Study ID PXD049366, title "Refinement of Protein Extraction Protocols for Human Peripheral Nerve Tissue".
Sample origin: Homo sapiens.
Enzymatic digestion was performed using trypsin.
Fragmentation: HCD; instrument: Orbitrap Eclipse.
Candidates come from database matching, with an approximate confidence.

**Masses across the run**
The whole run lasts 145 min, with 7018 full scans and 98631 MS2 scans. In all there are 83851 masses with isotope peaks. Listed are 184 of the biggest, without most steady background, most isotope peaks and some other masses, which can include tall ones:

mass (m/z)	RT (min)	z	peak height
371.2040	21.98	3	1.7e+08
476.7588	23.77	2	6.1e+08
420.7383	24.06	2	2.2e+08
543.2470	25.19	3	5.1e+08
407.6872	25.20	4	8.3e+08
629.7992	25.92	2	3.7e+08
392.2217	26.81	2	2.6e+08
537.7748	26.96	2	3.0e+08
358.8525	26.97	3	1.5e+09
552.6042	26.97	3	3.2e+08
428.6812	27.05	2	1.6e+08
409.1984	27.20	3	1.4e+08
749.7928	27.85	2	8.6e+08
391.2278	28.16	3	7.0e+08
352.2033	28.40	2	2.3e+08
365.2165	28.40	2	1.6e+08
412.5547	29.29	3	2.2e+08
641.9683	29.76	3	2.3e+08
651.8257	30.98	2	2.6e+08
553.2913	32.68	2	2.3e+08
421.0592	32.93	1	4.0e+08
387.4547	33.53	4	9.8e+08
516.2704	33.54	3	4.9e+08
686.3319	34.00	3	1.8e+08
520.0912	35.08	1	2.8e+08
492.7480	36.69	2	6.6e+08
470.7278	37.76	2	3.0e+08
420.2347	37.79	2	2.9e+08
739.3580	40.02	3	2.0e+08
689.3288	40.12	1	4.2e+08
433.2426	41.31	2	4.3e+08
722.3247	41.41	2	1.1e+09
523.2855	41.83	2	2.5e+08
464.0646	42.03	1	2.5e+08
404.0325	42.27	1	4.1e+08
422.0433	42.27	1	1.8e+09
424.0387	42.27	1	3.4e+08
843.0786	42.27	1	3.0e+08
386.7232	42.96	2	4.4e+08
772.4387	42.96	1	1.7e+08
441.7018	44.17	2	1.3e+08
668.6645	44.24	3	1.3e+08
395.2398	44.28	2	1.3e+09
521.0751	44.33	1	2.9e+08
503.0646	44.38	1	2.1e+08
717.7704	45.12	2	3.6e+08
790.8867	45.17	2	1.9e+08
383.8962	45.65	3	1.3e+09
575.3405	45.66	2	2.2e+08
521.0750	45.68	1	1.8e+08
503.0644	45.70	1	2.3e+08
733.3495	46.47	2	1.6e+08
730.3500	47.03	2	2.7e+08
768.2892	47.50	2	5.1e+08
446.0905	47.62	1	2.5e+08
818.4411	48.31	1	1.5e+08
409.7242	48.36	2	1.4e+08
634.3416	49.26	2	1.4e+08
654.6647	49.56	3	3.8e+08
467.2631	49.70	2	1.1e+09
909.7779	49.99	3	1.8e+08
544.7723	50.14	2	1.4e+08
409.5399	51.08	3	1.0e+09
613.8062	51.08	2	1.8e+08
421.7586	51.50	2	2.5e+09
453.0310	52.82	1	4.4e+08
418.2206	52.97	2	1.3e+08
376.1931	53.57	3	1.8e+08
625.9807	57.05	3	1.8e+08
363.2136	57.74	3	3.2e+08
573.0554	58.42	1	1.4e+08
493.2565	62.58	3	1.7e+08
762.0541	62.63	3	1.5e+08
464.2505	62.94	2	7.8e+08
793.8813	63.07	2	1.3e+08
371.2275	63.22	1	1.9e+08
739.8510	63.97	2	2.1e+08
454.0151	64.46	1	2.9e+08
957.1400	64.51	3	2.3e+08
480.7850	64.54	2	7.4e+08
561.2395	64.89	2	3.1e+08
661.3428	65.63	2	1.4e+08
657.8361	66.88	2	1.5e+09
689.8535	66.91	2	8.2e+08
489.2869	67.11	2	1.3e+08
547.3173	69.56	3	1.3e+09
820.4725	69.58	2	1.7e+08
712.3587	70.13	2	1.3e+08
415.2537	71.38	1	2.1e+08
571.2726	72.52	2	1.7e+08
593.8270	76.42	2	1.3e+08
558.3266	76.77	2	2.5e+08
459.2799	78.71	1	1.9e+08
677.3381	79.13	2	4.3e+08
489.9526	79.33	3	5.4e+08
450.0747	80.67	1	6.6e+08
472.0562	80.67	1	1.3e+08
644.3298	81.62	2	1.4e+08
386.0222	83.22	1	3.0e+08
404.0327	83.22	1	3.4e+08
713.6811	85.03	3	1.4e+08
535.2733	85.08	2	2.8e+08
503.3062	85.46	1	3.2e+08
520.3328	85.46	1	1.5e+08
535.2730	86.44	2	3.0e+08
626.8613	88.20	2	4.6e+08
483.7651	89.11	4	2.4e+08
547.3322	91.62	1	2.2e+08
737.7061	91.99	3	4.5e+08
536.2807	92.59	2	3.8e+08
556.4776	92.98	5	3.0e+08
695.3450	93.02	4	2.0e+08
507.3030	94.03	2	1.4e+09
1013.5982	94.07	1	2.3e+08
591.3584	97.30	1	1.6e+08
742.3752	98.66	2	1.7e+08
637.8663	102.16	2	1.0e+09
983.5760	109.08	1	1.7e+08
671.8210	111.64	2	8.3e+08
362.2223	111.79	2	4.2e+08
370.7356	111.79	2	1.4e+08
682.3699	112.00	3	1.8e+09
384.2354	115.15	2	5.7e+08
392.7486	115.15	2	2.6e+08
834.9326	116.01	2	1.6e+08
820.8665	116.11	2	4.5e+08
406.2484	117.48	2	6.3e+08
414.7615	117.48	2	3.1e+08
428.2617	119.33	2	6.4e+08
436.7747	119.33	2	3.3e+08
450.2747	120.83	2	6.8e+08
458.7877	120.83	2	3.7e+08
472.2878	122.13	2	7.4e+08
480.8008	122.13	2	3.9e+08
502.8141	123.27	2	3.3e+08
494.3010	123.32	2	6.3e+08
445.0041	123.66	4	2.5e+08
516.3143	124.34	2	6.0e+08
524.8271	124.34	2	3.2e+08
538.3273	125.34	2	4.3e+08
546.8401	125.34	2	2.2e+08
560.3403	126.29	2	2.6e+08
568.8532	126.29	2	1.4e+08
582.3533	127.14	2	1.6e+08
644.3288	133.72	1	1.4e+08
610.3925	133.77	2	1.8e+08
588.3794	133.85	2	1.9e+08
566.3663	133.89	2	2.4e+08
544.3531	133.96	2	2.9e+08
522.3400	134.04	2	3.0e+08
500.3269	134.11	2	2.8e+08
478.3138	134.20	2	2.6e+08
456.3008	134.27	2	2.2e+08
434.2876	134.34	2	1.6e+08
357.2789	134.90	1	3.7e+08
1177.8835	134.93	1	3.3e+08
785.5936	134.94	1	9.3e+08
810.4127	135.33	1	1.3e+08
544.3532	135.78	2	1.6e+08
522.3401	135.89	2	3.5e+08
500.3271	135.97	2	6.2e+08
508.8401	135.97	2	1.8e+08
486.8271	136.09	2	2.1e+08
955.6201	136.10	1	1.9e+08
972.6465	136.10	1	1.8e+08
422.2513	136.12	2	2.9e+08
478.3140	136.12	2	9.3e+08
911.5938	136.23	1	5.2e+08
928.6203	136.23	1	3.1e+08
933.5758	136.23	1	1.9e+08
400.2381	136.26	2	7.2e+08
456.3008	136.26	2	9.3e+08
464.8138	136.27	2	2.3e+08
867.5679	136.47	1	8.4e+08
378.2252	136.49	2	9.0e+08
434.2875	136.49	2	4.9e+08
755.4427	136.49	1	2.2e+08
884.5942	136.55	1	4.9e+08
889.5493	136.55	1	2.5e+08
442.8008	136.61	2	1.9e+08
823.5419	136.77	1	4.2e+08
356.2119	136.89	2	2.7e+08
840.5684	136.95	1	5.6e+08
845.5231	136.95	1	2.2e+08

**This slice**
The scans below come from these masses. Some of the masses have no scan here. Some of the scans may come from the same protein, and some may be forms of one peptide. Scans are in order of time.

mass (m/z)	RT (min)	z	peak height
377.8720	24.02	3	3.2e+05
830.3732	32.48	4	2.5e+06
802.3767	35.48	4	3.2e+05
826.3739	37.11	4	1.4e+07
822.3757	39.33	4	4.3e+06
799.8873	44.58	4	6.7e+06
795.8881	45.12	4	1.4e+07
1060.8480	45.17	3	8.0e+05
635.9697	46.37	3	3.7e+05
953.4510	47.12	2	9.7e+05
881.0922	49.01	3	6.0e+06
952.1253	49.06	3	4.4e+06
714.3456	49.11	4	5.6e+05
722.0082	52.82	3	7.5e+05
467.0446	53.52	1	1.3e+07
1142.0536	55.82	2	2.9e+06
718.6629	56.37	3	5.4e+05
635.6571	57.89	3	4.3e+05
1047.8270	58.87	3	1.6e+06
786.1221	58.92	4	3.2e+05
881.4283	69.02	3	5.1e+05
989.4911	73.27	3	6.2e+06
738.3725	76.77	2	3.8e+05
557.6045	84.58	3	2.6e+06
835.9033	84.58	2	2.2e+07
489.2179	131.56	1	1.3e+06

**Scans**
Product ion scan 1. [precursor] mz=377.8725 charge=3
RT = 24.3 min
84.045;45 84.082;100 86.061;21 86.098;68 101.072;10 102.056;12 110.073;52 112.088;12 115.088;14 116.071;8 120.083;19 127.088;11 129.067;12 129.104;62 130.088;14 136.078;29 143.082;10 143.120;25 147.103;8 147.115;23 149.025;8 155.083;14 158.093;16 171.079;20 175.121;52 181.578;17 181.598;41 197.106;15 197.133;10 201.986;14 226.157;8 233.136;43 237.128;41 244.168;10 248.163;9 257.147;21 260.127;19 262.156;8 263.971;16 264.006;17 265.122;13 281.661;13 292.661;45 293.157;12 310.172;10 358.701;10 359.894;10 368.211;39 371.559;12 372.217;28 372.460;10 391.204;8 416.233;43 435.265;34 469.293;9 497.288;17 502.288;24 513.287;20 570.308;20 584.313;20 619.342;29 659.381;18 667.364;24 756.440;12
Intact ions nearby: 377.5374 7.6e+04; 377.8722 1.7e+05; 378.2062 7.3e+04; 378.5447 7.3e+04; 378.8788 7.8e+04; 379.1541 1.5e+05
Marked peaks: 112.088 is imm R-17, 158.093 is y1-17, 175.121 is y1, 197.106 is b2-17, 233.136 is b5^2+, 257.147 is y5^2+, 281.661 is b6^2+, 310.172 is b7^2+, 358.701 is b8^2+, 368.211 is b4, 416.233 is y4, 513.287 is y5, 570.308 is y6, 619.342 is b7, 667.364 is y7
Call: GRPGPPGPSGPR, near certain, 99%

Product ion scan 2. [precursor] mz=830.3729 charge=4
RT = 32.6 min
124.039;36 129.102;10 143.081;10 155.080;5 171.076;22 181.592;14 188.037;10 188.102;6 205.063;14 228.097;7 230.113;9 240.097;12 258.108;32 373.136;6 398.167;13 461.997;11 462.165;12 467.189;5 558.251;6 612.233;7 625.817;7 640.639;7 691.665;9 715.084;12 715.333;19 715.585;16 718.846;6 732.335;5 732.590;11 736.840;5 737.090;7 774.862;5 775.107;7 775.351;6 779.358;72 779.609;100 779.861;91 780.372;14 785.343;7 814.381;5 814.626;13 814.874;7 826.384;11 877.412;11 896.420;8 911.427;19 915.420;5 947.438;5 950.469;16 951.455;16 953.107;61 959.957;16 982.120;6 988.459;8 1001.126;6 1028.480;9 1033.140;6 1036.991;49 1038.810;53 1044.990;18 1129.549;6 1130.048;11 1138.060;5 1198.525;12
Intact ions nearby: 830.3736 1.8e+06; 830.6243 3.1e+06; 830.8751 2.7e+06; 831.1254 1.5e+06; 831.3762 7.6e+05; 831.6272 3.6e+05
Marked peaks: 205.063 is b2, 228.097 is internal-P[Oxidation]GG, 240.097 is internal-P[Oxidation]GS-18, 258.108 is internal-P[Oxidation]GS, 373.136 is internal-P[Oxidation]GSD, 398.167 is b5-64, 462.165 is b5, 558.251 is internal-P[Oxidation]GSDGK, 625.817 is y13^2+, 691.665 is y22^3+, 718.846 is y15^2+, 779.358 is y34^4+, 779.609 is y34^4+ iso1, 779.861 is y34^4+ iso2, 826.384 is y17^2+, 877.412 is y28^3+, 896.420 is y29^3+, 911.427 is y19^2+, 915.420 is y30^3+, 950.469 is y10, 953.107 is y31^3+, 959.957 is y20^2+, 982.120 is y32^3+, 988.459 is y21^2+, 1001.126 is y33^3+, 1028.480 is y22-17^2+, 1036.991 is y22^2+, 1038.810 is y34^3+, 1129.549 is y24^2+, 1130.048 is y24^2+ iso1
Call: GM[Oxidation]P[Oxidation]GSP[Oxidation]GGP[Oxidation]GSDGKPGPP[Oxidation]GSQGESGRP[Oxidation]GPP[Oxidation]GPSGPR, long shot, 25%

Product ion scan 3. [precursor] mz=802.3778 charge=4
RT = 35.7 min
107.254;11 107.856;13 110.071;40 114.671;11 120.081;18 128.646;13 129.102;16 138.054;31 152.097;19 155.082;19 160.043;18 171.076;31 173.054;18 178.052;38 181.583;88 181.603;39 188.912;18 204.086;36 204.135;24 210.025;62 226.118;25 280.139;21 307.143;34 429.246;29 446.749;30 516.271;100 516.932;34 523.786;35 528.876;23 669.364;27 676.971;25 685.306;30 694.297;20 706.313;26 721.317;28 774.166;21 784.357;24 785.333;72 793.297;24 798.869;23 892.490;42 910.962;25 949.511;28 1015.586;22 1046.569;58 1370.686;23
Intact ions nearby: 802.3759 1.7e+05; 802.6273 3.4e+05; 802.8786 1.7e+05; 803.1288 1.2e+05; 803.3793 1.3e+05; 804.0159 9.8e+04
Marked peaks: 110.071 is imm H, 129.102 is y1-18, 173.054 is b2, 204.135 is y2, 226.118 is internal-GAP, 429.246 is y5, 446.749 is y10^2+, 523.786 is y12^2+, 694.297 is b15^2+, 892.490 is y10, 949.511 is y11, 1046.569 is y12
Call: DGSP[Oxidation]GGKGDRGENGSP[Oxidation]GAP[Oxidation]GAPGHPGPP[Oxidation]GPVGPAGK, long shot, 35%

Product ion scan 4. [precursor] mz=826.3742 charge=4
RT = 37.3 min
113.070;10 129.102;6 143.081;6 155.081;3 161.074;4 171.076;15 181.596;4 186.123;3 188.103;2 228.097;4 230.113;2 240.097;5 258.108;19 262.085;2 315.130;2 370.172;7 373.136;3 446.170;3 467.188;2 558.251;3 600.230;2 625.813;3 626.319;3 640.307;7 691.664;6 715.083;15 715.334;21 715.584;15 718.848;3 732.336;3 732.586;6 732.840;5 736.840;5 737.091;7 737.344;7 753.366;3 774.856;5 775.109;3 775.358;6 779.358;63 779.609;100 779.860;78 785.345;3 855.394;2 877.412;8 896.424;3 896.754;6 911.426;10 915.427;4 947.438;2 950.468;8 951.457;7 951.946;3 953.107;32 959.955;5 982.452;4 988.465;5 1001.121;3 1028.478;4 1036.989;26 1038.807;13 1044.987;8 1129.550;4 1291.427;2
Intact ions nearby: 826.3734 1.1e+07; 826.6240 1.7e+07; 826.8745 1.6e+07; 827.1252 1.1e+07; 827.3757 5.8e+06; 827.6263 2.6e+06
Marked peaks: nothing assigned
Call: unidentified

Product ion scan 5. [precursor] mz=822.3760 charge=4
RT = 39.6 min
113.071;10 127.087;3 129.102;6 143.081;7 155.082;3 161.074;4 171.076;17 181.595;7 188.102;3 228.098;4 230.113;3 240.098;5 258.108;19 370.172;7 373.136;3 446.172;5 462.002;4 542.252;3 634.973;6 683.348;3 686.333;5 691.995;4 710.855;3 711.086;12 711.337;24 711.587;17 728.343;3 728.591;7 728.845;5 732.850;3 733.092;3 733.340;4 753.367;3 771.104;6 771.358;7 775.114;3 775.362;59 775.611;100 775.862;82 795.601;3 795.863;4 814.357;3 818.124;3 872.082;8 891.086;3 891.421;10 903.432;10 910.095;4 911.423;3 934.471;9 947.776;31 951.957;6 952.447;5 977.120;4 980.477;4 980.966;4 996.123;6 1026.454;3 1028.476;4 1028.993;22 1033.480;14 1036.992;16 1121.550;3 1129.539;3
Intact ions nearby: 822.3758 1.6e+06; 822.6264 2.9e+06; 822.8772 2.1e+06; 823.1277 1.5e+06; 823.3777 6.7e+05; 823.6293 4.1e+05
Marked peaks: 161.074 is a2, 228.098 is internal-P[Oxidation]GG, 240.098 is internal-P[Oxidation]GS-18, 258.108 is internal-P[Oxidation]GS, 446.172 is b5, 634.973 is y20^3+, 683.348 is y7, 710.855 is y15^2+, 753.367 is y24^3+, 775.362 is y34^4+, 775.611 is y34^4+ iso1, 775.862 is y34^4+ iso2, 818.124 is prec-17^4+, 872.082 is y28^3+, 891.086 is y29^3+, 903.432 is y19^2+, 910.095 is y30^3+, 934.471 is y10, 947.776 is y31^3+, 951.957 is y20^2+, 980.477 is y21^2+, 1028.476 is y22-17^2+, 1033.480 is y34^3+, 1036.992 is y22^2+, 1129.539 is y24^2+
Call: GMP[Oxidation]GSP[Oxidation]GGPGSDGKP[Oxidation]GPP[Oxidation]GSQGESGRPGPP[Oxidation]GPSGPR, long shot, 25%

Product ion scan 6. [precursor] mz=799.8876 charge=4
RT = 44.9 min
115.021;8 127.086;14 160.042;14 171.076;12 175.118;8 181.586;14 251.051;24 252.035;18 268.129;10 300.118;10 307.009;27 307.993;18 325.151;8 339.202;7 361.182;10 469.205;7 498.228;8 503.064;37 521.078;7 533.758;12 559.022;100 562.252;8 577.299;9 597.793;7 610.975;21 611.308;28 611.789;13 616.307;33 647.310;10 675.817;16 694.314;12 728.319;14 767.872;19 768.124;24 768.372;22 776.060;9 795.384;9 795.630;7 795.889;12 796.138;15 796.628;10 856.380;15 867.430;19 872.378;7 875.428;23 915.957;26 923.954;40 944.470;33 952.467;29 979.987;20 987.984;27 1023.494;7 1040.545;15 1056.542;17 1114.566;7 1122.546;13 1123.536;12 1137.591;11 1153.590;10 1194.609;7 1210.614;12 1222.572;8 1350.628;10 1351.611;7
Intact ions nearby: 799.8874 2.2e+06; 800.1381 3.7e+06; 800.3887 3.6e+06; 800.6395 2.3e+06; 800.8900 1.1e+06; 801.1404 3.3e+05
Marked peaks: 175.118 is y1, 268.129 is internal-GPP[Oxidation], 300.118 is internal-P[Oxidation]GE, 325.151 is internal-GGPP[Oxidation], 361.182 is y3, 469.205 is internal-P[Oxidation]GP[Oxidation]QG, 562.252 is b13^2+, 577.299 is y11^2+, 611.789 is b14^2+, 616.307 is y20^3+, 647.310 is b15^2+, 675.817 is b16^2+, 767.872 is y34^4+, 768.124 is y34^4+ iso1, 768.372 is y34^4+ iso2, 795.384 is prec-18^4+, 795.630 is prec-17^4+, 856.380 is b10, 875.428 is y19^2+, 923.954 is y20^2+, 952.467 is y21^2+, 987.984 is y22^2+, 1023.494 is y34^3+, 1056.542 is y10, 1122.546 is y25^2+, 1153.590 is y11, 1210.614 is y12, 1222.572 is b14, 1350.628 is b16
Call: GAP[Oxidation]GEKGEGGPP[Oxidation]GVAGPP[Oxidation]GGSGPAGPP[Oxidation]GP[Oxidation]QGVKGER, long shot, 15% or GAP[Oxidation]GEKGEGGPP[Oxidation]GVAGPP[Oxidation]GGSGPAGP[Oxidation]P[Oxidation]GPQGVKGER, long shot, 15%

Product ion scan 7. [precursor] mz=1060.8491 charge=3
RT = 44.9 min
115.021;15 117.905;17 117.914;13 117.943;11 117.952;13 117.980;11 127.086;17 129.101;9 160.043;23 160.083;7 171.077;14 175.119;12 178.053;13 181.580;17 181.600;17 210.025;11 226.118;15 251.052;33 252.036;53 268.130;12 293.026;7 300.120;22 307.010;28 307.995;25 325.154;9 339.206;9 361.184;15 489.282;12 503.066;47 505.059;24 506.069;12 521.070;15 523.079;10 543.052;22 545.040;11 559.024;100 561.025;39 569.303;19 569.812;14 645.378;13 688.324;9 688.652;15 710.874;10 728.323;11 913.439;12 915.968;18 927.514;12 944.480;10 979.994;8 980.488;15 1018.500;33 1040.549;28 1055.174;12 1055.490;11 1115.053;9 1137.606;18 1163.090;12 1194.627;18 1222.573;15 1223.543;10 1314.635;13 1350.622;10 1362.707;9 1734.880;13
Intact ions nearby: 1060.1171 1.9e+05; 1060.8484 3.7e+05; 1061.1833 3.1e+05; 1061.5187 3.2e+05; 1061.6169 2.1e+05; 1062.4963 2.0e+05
Marked peaks: 175.119 is y1, 226.118 is internal-AGP, 268.130 is internal-GPP[Oxidation], 300.120 is internal-P[Oxidation]GE, 325.154 is internal-GGPP[Oxidation], 361.184 is y3, 489.282 is y4, 569.303 is y11^2+, 645.378 is y6, 915.968 is y20^2+, 927.514 is y9, 944.480 is y21^2+, 979.994 is y22^2+, 980.488 is y33^3+, 1040.549 is y10, 1055.174 is prec-17^3+, 1137.606 is y11, 1163.090 is y26^2+, 1194.627 is y12, 1222.573 is b14, 1350.622 is b16, 1362.707 is y14
Call: GAP[Oxidation]GEKGEGGPP[Oxidation]GVAGPP[Oxidation]GGSGPAGPP[Oxidation]GPQGVKGER, long shot, 35%

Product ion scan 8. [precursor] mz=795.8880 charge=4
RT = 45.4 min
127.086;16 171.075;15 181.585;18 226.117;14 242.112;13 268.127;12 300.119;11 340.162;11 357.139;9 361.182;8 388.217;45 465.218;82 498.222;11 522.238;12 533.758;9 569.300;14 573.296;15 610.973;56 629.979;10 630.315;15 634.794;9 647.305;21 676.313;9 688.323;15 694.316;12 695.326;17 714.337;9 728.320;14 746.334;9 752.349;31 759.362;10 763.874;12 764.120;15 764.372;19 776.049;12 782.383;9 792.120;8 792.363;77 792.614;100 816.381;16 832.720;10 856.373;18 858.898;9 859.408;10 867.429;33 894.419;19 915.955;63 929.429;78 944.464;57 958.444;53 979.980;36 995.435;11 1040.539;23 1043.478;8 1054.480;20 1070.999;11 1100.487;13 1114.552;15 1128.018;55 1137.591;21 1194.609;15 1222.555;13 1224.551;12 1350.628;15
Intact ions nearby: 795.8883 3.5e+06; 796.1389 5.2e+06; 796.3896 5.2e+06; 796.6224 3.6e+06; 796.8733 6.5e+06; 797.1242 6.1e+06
Marked peaks: 226.117 is internal-AGP, 242.112 is b3, 268.127 is internal-GPP[Oxidation], 300.119 is internal-P[Oxidation]GE, 340.162 is internal-GPQG, 361.182 is y3, 569.300 is y11^2+, 610.973 is y20^3+, 629.979 is y21^3+, 630.315 is y21^3+ iso1, 647.305 is b15^2+, 763.874 is y34^4+, 764.120 is y34^4+ iso1, 764.372 is y34^4+ iso2, 782.383 is y17^2+, 856.373 is b10, 867.429 is y19^2+, 915.955 is y20^2+, 944.464 is y21^2+, 958.444 is b23^2+, 979.980 is y22^2+, 1040.539 is y10, 1070.999 is b26^2+, 1114.552 is y25^2+, 1137.591 is y11, 1194.609 is y12, 1222.555 is b14, 1350.628 is b16
Call: GAP[Oxidation]GEKGEGGPP[Oxidation]GVAGPP[Oxidation]GGSGPAGPP[Oxidation]GPQGVKGER, long shot, 35%

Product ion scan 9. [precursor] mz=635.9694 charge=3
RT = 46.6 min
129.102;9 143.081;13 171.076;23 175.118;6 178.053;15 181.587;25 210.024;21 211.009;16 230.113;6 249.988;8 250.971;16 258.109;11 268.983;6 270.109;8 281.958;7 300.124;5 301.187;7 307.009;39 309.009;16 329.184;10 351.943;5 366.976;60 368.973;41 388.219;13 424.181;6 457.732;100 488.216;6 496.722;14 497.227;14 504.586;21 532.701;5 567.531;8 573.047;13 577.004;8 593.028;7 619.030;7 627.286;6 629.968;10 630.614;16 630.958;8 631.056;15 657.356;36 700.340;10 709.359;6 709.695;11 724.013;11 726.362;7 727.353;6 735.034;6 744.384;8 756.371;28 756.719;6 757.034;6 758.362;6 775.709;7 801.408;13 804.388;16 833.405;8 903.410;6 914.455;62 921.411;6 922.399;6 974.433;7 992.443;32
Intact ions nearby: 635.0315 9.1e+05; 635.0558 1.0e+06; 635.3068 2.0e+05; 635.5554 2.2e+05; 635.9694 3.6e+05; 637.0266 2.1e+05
Marked peaks: 129.102 is y1-18, 230.113 is internal-TGA, 258.109 is internal-P[Oxidation]GS, 270.109 is b3, 301.187 is y3, 329.184 is y7^2+, 388.219 is y4, 424.181 is b5, 457.732 is y10^2+, 629.968 is prec-18^3+, 657.356 is y7, 727.353 is y8-17, 744.384 is y8, 801.408 is y9, 914.455 is y10, 921.411 is b11, 974.433 is b12-18, 992.443 is b12
Call: DGPPGPAGNTGAP[Oxidation]GSP[Oxidation]GVSGPK, toss-up, 40%

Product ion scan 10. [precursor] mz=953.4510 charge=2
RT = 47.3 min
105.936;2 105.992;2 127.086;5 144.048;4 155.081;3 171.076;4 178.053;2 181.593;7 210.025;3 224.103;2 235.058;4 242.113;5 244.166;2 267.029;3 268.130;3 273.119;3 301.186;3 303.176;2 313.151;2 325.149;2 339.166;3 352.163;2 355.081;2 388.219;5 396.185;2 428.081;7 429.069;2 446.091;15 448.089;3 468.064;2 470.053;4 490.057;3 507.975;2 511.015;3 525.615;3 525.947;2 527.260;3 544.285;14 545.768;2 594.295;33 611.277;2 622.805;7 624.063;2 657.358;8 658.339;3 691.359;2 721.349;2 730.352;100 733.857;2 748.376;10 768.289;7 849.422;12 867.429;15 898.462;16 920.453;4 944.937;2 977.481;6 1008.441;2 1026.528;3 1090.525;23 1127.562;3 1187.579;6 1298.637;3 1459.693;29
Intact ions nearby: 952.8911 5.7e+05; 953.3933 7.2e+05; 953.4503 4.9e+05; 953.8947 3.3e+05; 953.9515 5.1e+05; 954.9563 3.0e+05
Marked peaks: 242.113 is a3, 244.166 is y2, 301.186 is y3, 388.219 is y4, 657.358 is y7, 733.857 is y17^2+, 867.429 is y20^2+, 898.462 is y10, 944.937 is prec-17^2+, 1008.441 is b12, 1026.528 is y12, 1127.562 is y13, 1298.637 is y15
Call: DGPP[Oxidation]GPAGNTGAPGSP[Oxidation]GVSGPK, long shot, 35%

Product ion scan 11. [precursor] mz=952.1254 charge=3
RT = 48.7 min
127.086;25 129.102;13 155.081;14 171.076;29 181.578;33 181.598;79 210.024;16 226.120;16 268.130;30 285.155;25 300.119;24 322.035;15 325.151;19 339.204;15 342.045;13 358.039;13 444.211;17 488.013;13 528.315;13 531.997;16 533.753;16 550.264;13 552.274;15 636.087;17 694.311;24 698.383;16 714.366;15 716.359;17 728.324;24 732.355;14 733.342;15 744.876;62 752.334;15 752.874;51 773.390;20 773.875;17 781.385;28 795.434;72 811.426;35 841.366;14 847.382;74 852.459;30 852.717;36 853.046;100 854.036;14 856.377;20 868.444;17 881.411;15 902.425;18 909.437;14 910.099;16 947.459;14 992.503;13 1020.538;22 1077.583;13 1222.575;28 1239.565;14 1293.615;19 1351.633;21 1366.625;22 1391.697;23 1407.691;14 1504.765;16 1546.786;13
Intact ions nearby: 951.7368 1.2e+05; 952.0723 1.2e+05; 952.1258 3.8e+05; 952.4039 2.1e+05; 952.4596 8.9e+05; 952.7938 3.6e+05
Marked peaks: 129.102 is y1-18, 226.120 is internal-GPA, 268.130 is internal-GPP[Oxidation], 285.155 is internal-QGV, 300.119 is internal-P[Oxidation]GE, 325.151 is internal-GGPP[Oxidation], 444.211 is internal-EKGE, 528.315 is y5, 533.753 is b12^2+, 550.264 is internal-PP[Oxidation]GPQG, 698.383 is y7, 732.355 is b17^2+, 752.874 is y17^2+, 781.385 is y18^2+, 795.434 is y8, 852.459 is y9, 856.377 is b10, 909.437 is y31^3+, 1020.538 is y11, 1077.583 is y12, 1222.575 is b14, 1293.615 is b15, 1391.697 is y16, 1504.765 is y17
Call: GAP[Oxidation]GEKGEGGPP[Oxidation]GVAGP[Oxidation]P[Oxidation]GGSGPAGPP[Oxidation]GPQGVK, long shot, 35%

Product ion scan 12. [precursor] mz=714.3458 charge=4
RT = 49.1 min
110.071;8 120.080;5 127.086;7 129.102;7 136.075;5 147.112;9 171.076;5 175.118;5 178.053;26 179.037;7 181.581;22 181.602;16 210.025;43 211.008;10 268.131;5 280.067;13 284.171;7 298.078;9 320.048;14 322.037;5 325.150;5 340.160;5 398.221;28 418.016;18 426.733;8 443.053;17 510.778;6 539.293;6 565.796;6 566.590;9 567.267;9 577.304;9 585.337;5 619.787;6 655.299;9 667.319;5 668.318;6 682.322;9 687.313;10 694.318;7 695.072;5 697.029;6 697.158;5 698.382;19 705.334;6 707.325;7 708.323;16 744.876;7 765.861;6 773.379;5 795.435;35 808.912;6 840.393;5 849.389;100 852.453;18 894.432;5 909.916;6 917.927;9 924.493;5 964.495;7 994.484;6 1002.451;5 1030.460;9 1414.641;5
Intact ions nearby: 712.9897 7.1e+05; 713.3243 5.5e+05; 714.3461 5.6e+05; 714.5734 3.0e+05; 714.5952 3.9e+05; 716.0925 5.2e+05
Marked peaks: 129.102 is y1-18, 147.112 is y1, 268.131 is internal-GPP[Oxidation], 325.150 is internal-GPP[Oxidation]G, 340.160 is internal-GPQG, 398.221 is y8^2+, 426.733 is y9^2+, 510.778 is y11^2+, 539.293 is y12^2+, 585.337 is y6, 619.787 is b14^2+, 655.299 is b15^2+, 698.382 is y7, 744.876 is y17^2+, 773.379 is y18^2+, 795.435 is y8, 808.912 is y19^2+, 852.453 is y9, 917.927 is b22^2+, 1030.460 is b25^2+
Call: GAP[Oxidation]GEKGEGGP[Oxidation]P[Oxidation]GVAGPP[Oxidation]GGSGPAGPP[Oxidation]GPQGVK, long shot, 35%

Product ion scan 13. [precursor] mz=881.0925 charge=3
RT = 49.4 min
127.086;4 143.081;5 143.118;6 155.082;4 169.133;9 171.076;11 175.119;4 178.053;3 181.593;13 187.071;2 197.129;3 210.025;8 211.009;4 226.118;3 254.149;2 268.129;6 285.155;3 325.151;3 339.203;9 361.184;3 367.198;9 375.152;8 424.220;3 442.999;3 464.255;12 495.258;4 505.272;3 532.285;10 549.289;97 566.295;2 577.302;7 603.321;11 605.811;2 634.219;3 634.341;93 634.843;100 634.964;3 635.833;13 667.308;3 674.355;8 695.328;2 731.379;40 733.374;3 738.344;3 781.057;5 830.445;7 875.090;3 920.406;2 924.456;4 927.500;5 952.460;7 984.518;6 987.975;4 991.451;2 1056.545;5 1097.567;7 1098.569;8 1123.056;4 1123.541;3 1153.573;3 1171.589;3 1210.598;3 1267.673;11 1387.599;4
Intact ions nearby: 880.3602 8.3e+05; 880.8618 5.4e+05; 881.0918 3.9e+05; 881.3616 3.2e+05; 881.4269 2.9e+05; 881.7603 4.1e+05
Marked peaks: 175.119 is y1, 187.071 is b2, 361.184 is y3, 464.255 is y9^2+, 577.302 is y11^2+, 605.811 is y12^2+, 667.308 is b8, 738.344 is b9, 875.090 is prec-18^3+, 927.500 is y9, 952.460 is y21^2+, 987.975 is y22^2+, 1210.598 is y12
Call: GEGGPP[Oxidation]GVAGPP[Oxidation]GGSGPAGP[Oxidation]P[Oxidation]GPQGVKGER, long shot, 25% or GEGGPP[Oxidation]GVAGPP[Oxidation]GGSGPAGPP[Oxidation]GP[Oxidation]QGVKGER, long shot, 5%

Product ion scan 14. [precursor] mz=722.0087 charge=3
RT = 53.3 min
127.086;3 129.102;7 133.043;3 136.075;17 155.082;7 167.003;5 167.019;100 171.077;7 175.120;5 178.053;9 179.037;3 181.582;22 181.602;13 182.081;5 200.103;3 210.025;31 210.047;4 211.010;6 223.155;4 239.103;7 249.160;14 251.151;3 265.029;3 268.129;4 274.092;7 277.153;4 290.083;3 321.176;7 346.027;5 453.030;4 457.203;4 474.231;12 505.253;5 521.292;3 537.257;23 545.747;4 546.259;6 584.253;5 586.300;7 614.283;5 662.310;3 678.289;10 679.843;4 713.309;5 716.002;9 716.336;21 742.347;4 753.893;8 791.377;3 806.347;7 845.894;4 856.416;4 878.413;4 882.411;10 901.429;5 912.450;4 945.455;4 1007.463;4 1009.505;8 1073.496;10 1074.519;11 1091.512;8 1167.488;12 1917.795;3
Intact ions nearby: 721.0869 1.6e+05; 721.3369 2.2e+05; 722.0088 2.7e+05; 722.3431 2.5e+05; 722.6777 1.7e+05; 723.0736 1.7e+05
Marked peaks: 175.120 is y1, 200.103 is b3, 268.129 is internal-GPP[Oxidation], 457.203 is y4-17, 474.231 is y4, 537.257 is y10^2+, 678.289 is y6, 716.002 is prec-18^3+, 716.336 is prec-17^3+, 742.347 is y7-64, 806.347 is y7, 912.450 is y9-64, 1009.505 is y10-64, 1073.496 is y10, 1091.512 is b14
Call: GAAGPP[Oxidation]GPP[Oxidation]GAAGTPGLQGM[Oxidation]P[Oxidation]GER, long shot, 30%

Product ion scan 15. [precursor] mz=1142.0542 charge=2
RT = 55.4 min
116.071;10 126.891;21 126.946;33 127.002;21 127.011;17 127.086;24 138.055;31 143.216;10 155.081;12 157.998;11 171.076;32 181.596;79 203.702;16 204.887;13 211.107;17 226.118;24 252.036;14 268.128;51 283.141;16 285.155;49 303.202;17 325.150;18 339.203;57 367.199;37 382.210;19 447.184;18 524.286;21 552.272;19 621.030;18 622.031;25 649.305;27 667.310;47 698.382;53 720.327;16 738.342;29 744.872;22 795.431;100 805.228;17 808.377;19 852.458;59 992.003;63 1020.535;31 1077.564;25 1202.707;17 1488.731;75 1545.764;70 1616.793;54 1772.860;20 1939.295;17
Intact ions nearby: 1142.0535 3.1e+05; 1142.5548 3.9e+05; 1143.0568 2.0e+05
Marked peaks: 127.086 is internal-GP-28, 155.081 is internal-GP, 171.076 is internal-P[Oxidation]G, 211.107 is internal-PP[Oxidation], 226.118 is internal-PQ, 268.128 is internal-GPP[Oxidation], 283.141 is internal-GPQ, 285.155 is internal-QGV, 303.202 is y3, 325.150 is internal-GGPP[Oxidation], 367.199 is internal-PP[Oxidation]GV, 382.210 is internal-PQGV, 552.272 is internal-P[Oxidation]GPQGV, 649.305 is b8-18, 667.310 is b8, 698.382 is y7, 720.327 is b9-18, 738.342 is b9, 744.872 is y17^2+, 795.431 is y8, 852.458 is y9, 992.003 is y23^2+, 1020.535 is y11, 1077.564 is y12, 1488.731 is y17, 1545.764 is y18, 1616.793 is y19, 1772.860 is y21
Call: GEGGPP[Oxidation]GVAGPP[Oxidation]GGSGPAGPP[Oxidation]GPQGVK, long shot, 30%

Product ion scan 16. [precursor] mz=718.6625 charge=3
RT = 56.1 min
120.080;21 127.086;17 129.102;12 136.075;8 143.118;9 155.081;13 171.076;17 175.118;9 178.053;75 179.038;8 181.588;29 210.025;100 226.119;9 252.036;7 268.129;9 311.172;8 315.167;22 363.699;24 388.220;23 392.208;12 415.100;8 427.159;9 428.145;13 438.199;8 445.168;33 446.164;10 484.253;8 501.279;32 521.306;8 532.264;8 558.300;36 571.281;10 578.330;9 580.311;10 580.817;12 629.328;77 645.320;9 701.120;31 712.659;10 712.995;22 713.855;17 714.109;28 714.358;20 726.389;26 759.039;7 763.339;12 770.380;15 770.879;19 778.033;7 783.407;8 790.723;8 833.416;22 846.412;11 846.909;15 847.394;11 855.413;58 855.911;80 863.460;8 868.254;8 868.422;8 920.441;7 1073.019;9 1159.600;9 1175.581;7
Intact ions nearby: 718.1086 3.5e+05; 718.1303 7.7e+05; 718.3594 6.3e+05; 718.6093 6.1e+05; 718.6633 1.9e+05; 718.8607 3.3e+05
Marked peaks: 120.080 is imm F, 129.102 is y1-18, 268.129 is internal-P[Oxidation]GP, 315.167 is y7^2+, 388.220 is y4, 427.159 is b5-18, 428.145 is b5-17, 438.199 is internal-P[Oxidation]GPP[Oxidation]G, 445.168 is b5, 629.328 is y7, 712.659 is prec-18^3+, 712.995 is prec-17^3+, 770.380 is y17^2+, 770.879 is y17^2+ iso1, 833.416 is y9, 846.412 is y19-18^2+, 846.909 is y19-18^2+ iso1, 855.413 is y19^2+, 855.911 is y19^2+ iso1, 1175.581 is y13
Call: GSDGQP[Oxidation]GPP[Oxidation]GPP[Oxidation]GTAGFPGSP[Oxidation]GAK, long shot, 15% or GSDGQP[Oxidation]GP[Oxidation]PGPP[Oxidation]GTAGFPGSP[Oxidation]GAK, long shot, 15%

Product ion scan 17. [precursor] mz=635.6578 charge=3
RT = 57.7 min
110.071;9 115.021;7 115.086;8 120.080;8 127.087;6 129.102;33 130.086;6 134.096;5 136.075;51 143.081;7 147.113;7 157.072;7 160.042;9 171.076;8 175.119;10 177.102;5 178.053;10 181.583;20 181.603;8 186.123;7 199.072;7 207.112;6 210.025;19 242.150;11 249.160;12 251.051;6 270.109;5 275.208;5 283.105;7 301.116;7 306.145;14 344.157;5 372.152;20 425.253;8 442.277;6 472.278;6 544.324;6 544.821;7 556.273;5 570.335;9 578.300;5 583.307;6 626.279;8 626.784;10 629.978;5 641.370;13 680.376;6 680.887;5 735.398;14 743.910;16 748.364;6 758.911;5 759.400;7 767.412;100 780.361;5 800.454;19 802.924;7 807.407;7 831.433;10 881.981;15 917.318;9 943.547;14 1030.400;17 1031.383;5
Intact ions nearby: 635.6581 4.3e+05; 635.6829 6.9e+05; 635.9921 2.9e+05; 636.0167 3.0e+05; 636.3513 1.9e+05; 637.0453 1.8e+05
Marked peaks: 175.119 is y1, 242.150 is internal-GLA, 283.105 is b4-18, 301.116 is b4, 344.157 is a5, 372.152 is b5, 425.253 is y4-17, 442.277 is y4, 570.335 is y6, 629.978 is prec-17^3+, 641.370 is y7, 758.911 is y16-17^2+, 767.412 is y16^2+, 802.924 is y17^2+, 831.433 is y18^2+
Call: GDAGAP[Oxidation]GERGPP[Oxidation]GLAGAPGLR, long shot, 35%

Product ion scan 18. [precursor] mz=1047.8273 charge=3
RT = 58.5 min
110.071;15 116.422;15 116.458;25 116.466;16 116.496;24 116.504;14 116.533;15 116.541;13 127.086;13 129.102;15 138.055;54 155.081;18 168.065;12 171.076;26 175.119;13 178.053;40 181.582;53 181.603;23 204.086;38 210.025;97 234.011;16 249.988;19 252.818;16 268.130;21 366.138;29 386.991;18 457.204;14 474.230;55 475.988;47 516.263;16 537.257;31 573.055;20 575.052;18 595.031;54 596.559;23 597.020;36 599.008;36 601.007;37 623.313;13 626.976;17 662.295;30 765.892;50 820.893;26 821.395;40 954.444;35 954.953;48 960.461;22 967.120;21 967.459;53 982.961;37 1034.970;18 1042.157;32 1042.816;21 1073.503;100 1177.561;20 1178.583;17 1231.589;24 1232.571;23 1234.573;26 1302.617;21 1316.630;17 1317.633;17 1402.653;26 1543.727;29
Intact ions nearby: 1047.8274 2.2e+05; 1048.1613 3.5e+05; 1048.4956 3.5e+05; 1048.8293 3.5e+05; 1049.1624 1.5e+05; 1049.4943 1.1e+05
Marked peaks: 175.119 is y1, 268.130 is internal-GPP[Oxidation], 457.204 is y4-17, 474.230 is y4, 537.257 is y10^2+, 662.295 is y6, 820.893 is y17^2+, 821.395 is y17^2+ iso1, 954.444 is y20^2+, 954.953 is y20^2+ iso1, 960.461 is y9, 982.961 is y21^2+, 1034.970 is b26^2+, 1042.157 is prec-17^3+, 1073.503 is y10, 1177.561 is b15, 1231.589 is y12, 1234.573 is b16, 1302.617 is y13, 1316.630 is y29^2+, 1543.727 is y16
Call: GGAGPP[Oxidation]GPEGGKGAAGP[Oxidation]PGPP[Oxidation]GAAGTP[Oxidation]GLQGMP[Oxidation]GER, long shot, 20% or GGAGP[Oxidation]PGPEGGKGAAGPP[Oxidation]GPP[Oxidation]GAAGTP[Oxidation]GLQGMP[Oxidation]GER, long shot, 20%

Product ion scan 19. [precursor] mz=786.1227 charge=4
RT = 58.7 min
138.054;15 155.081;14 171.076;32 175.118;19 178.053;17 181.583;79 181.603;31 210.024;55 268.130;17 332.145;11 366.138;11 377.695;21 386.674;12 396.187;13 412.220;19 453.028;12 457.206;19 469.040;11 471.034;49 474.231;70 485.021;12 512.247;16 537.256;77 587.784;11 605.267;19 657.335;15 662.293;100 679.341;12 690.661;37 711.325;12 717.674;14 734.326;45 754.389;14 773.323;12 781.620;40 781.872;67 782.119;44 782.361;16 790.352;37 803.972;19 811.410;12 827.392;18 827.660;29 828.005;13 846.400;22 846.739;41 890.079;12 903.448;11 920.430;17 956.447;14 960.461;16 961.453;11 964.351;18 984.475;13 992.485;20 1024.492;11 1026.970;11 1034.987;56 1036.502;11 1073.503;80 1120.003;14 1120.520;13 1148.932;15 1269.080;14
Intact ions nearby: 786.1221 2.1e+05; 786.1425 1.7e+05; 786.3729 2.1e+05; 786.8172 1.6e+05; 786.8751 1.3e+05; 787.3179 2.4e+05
Marked peaks: 155.081 is internal-GP, 171.076 is internal-P[Oxidation]G, 175.118 is y1, 268.130 is internal-GPP[Oxidation], 386.674 is y7-18^2+, 412.220 is internal-P[Oxidation]GLQ, 457.206 is y4-17, 474.231 is y4, 537.256 is y10^2+, 587.784 is y11^2+, 605.267 is y5, 662.293 is y6, 773.323 is y7-17, 781.620 is prec-18^4+, 781.872 is prec-17^4+, 782.119 is prec-17^4+ iso1, 790.352 is y7, 903.448 is y8, 920.430 is b23^2+, 960.461 is y9, 961.453 is b12-17, 984.475 is b25^2+, 1034.987 is b26^2+, 1073.503 is y10, 1120.003 is b28^2+, 1269.080 is b31^2+
Call: GGAGPP[Oxidation]GPEGGKGAAGPP[Oxidation]GPP[Oxidation]GAAGTP[Oxidation]GLQGMP[Oxidation]GER, long shot, 25%

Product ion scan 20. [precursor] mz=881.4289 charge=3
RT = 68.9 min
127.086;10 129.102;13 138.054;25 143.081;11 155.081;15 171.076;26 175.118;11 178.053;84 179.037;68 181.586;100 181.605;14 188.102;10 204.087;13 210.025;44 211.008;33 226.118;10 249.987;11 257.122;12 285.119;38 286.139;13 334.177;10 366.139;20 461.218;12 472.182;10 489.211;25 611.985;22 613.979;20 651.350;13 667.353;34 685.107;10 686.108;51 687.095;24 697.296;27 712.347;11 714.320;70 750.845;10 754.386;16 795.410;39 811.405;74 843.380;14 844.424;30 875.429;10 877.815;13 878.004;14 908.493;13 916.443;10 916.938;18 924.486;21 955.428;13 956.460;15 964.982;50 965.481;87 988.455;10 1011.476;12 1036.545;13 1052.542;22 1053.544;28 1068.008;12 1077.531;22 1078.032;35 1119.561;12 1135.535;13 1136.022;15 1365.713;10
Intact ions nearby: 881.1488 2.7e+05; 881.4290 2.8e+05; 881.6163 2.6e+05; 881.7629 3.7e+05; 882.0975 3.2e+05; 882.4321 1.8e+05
Marked peaks: 175.118 is y1, 226.118 is internal-PGA, 257.122 is internal-AGQ, 285.119 is internal-P[Oxidation]GN, 334.177 is y7^2+, 472.182 is b5-17, 489.211 is b5, 667.353 is y7, 697.296 is b8-17, 714.320 is b8, 754.386 is y8, 811.405 is y9, 844.424 is y19^2+, 875.429 is prec-18^3+, 916.443 is y21^2+, 916.938 is y21^2+ iso1, 924.486 is y10, 955.428 is b11, 956.460 is y22-17^2+, 964.982 is y22^2+, 965.481 is y22^2+ iso1, 1052.542 is y12, 1053.544 is y12 iso1, 1077.531 is y25^2+, 1078.032 is y25^2+ iso1
Call: GFP[Oxidation]GNPGAPGSPGPAGQQGAIGSP[Oxidation]GPAGPR, long shot, 35%

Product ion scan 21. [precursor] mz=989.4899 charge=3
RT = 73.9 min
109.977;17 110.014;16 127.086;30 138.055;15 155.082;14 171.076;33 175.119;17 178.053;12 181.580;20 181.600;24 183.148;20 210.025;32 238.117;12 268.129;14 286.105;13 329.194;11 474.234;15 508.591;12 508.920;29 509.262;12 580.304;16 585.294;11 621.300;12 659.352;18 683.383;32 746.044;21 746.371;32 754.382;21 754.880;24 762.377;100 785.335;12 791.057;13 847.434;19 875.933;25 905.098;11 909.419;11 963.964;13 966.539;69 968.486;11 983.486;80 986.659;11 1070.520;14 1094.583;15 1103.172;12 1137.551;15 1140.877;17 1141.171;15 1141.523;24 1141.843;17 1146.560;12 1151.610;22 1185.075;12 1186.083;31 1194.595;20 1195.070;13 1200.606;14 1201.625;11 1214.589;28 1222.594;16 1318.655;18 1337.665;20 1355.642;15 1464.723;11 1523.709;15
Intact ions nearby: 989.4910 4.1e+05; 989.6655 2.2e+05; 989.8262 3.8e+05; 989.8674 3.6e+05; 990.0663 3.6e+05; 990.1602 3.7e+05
Marked peaks: 127.086 is a2, 155.082 is b2, 175.119 is y1, 238.117 is b3-18, 268.129 is internal-P[Oxidation]GP, 286.105 is internal-P[Oxidation]GD, 329.194 is y3, 580.304 is b7, 683.383 is y7, 875.933 is y19^2+, 966.539 is y10, 968.486 is y21^2+, 983.486 is prec-18^3+, 1070.520 is b13-18, 1094.583 is y12, 1137.551 is y25^2+, 1151.610 is y13, 1185.075 is y26-18^2+, 1222.594 is y27^2+, 1318.655 is y29-18^2+, 1337.665 is y15
Call: GPTGPIGP[Oxidation]P[Oxidation]GPAGQP[Oxidation]GDKGEGGAP[Oxidation]GLP[Oxidation]GIAGPR, long shot, 15% or GPTGP[Oxidation]IGPP[Oxidation]GPAGQP[Oxidation]GDKGEGGAP[Oxidation]GLP[Oxidation]GIAGPR, long shot, 15% or GPTGPIGPP[Oxidation]GP[Oxidation]AGQP[Oxidation]GDKGEGGAP[Oxidation]GLP[Oxidation]GIAGPR, long shot, 5%

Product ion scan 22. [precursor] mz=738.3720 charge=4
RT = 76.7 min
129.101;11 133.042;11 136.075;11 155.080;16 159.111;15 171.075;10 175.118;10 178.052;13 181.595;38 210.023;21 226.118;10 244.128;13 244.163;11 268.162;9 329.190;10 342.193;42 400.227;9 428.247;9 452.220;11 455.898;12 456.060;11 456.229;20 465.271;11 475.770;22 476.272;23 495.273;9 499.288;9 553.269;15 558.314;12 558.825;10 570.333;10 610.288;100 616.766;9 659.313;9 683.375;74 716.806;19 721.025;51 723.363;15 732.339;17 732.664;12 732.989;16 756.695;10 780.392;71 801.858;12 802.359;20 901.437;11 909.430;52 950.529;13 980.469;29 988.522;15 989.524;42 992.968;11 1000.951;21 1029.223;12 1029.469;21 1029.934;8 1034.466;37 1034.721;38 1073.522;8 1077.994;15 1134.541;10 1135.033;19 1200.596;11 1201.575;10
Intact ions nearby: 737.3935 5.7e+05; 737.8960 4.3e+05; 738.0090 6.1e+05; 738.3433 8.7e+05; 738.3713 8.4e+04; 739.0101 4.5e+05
Marked peaks: 155.080 is b2, 175.118 is y1, 226.118 is internal-GAP, 268.162 is internal-GPI, 329.190 is y3, 342.193 is y7^2+, 400.227 is y4, 475.770 is y10^2+, 476.272 is y10^2+ iso1, 570.333 is y6, 683.375 is y7, 721.025 is y24^3+, 950.529 is y10, 1000.951 is b23^2+, 1077.994 is b25^2+, 1134.541 is b26^2+
Call: GPTGPIGPP[Oxidation]GP[Oxidation]AGQP[Oxidation]GDKGEGGAPGLP[Oxidation]GIAGPR, long shot, 10% or GPTGP[Oxidation]IGPP[Oxidation]GPAGQP[Oxidation]GDKGEGGAPGLP[Oxidation]GIAGPR, long shot, 10% or GPTGPIGP[Oxidation]P[Oxidation]GPAGQP[Oxidation]GDKGEGGAPGLP[Oxidation]GIAGPR, long shot, 10% or GP[Oxidation]TGPIGPP[Oxidation]GPAGQP[Oxidation]GDKGEGGAPGLP[Oxidation]GIAGPR, long shot, 5%

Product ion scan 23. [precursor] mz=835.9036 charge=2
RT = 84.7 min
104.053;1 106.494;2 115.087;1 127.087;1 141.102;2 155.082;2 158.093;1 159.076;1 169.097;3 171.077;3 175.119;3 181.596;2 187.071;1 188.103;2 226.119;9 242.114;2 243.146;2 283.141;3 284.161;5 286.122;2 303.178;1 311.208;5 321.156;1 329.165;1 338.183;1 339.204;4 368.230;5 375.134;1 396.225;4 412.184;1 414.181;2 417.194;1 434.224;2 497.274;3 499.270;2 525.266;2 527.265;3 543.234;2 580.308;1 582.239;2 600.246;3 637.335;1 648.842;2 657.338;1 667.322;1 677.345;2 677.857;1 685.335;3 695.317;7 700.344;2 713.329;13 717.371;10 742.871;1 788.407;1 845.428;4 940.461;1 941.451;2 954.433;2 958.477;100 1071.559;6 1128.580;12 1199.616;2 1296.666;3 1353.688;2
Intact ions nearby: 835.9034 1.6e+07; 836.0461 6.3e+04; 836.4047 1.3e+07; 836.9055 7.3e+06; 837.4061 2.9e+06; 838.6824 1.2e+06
Marked peaks: 104.053 is imm M, 127.087 is internal-GP-28, 141.102 is internal-PA-28, 155.082 is internal-GP, 158.093 is y1-17, 159.076 is a2, 169.097 is internal-PA, 171.077 is internal-P[Oxidation]G, 175.119 is y1, 187.071 is b2, 226.119 is internal-GPA, 242.114 is internal-P[Oxidation]GA, 283.141 is internal-GPAG, 284.161 is internal-GIP[Oxidation], 286.122 is internal-MGP, 303.178 is y3, 339.204 is internal-PAGI, 375.134 is b4, 582.239 is b7-18, 600.246 is b7, 648.842 is y14^2+, 677.345 is y15^2+, 685.335 is a8, 695.317 is b8-18, 700.344 is y7-17, 713.329 is b8, 717.371 is y7, 742.871 is y16^2+, 788.407 is y8, 845.428 is y9, 941.451 is y10-17, 954.433 is b11, 958.477 is y10, 1071.559 is y11, 1128.580 is y12, 1199.616 is y13, 1296.666 is y14, 1353.688 is y15
Call: GEMGPAGIP[Oxidation]GAPGLM[Oxidation]GAR, very likely, 90% or GEMGPAGIP[Oxidation]GAP[Oxidation]GLMGAR, long shot, 5%

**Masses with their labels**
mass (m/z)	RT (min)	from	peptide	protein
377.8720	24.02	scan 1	GRPGPPGPSGPR	COL3A1
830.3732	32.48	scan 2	GM[Oxidation]P[Oxidation]GSP[Oxidation]GGP[Oxidation]GSDGKPGPP[Oxidation]GSQGESGRP[Oxidation]GPP[Oxidation]GPSGPR (only a guess)	COL3A1, if the peptide is right
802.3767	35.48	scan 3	DGSP[Oxidation]GGKGDRGENGSP[Oxidation]GAP[Oxidation]GAPGHPGPP[Oxidation]GPVGPAGK (only a guess)	COL3A1, if the peptide is right
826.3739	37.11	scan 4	unassigned	-
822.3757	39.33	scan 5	GMP[Oxidation]GSP[Oxidation]GGPGSDGKP[Oxidation]GPP[Oxidation]GSQGESGRPGPP[Oxidation]GPSGPR (only a guess)	COL3A1, if the peptide is right
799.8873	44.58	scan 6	GAP[Oxidation]GEKGEGGPP[Oxidation]GVAGPP[Oxidation]GGSGPAGPP[Oxidation]GP[Oxidation]QGVKGER (only a guess)	COL3A1, if the peptide is right
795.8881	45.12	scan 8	GAP[Oxidation]GEKGEGGPP[Oxidation]GVAGPP[Oxidation]GGSGPAGPP[Oxidation]GPQGVKGER (only a guess)	COL3A1, if the peptide is right
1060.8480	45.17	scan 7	GAP[Oxidation]GEKGEGGPP[Oxidation]GVAGPP[Oxidation]GGSGPAGPP[Oxidation]GPQGVKGER (only a guess)	COL3A1, if the peptide is right
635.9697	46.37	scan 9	DGPPGPAGNTGAP[Oxidation]GSP[Oxidation]GVSGPK (only a guess)	COL3A1, if the peptide is right
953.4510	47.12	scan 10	DGPP[Oxidation]GPAGNTGAPGSP[Oxidation]GVSGPK (only a guess)	COL3A1, if the peptide is right
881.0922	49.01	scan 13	GEGGPP[Oxidation]GVAGPP[Oxidation]GGSGPAGP[Oxidation]P[Oxidation]GPQGVKGER (only a guess)	COL3A1, if the peptide is right
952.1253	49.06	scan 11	GAP[Oxidation]GEKGEGGPP[Oxidation]GVAGP[Oxidation]P[Oxidation]GGSGPAGPP[Oxidation]GPQGVK (only a guess)	COL3A1, if the peptide is right
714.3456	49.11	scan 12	GAP[Oxidation]GEKGEGGP[Oxidation]P[Oxidation]GVAGPP[Oxidation]GGSGPAGPP[Oxidation]GPQGVK (only a guess)	COL3A1, if the peptide is right
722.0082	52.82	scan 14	GAAGPP[Oxidation]GPP[Oxidation]GAAGTPGLQGM[Oxidation]P[Oxidation]GER (only a guess)	COL3A1, if the peptide is right
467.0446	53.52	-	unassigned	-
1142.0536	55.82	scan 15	GEGGPP[Oxidation]GVAGPP[Oxidation]GGSGPAGPP[Oxidation]GPQGVK (only a guess)	COL3A1, if the peptide is right
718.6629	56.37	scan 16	GSDGQP[Oxidation]GPP[Oxidation]GPP[Oxidation]GTAGFPGSP[Oxidation]GAK (only a guess)	COL3A1, if the peptide is right
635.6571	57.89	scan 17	GDAGAP[Oxidation]GERGPP[Oxidation]GLAGAPGLR (only a guess)	COL3A1, if the peptide is right
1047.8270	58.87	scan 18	GGAGPP[Oxidation]GPEGGKGAAGP[Oxidation]PGPP[Oxidation]GAAGTP[Oxidation]GLQGMP[Oxidation]GER (only a guess)	COL3A1, if the peptide is right
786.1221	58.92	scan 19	GGAGPP[Oxidation]GPEGGKGAAGPP[Oxidation]GPP[Oxidation]GAAGTP[Oxidation]GLQGMP[Oxidation]GER (only a guess)	COL3A1, if the peptide is right
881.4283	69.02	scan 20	GFP[Oxidation]GNPGAPGSPGPAGQQGAIGSP[Oxidation]GPAGPR (only a guess)	COL3A1, if the peptide is right
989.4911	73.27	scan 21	GPTGPIGP[Oxidation]P[Oxidation]GPAGQP[Oxidation]GDKGEGGAP[Oxidation]GLP[Oxidation]GIAGPR (only a guess)	COL3A1, if the peptide is right
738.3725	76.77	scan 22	GPTGPIGPP[Oxidation]GP[Oxidation]AGQP[Oxidation]GDKGEGGAPGLP[Oxidation]GIAGPR (only a guess)	COL3A1, if the peptide is right
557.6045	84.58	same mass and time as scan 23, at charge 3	GEMGPAGIP[Oxidation]GAPGLM[Oxidation]GAR (site uncertain)	COL3A1
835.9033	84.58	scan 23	GEMGPAGIP[Oxidation]GAPGLM[Oxidation]GAR (site uncertain)	COL3A1
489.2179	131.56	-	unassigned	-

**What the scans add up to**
- Scans 1 and 23: 2 peptides of Collagen alpha-1(III) chain (COL3A1, P02461). These scans cover residues 396-413 and 561-572 of its 1466 residues. Scans 2, 3, 5, 6, 7, 8, 9, 10, 11, 12, 13, 14, 15, 16, 17, 18, 19, 20, 21 and 22 may belong here too.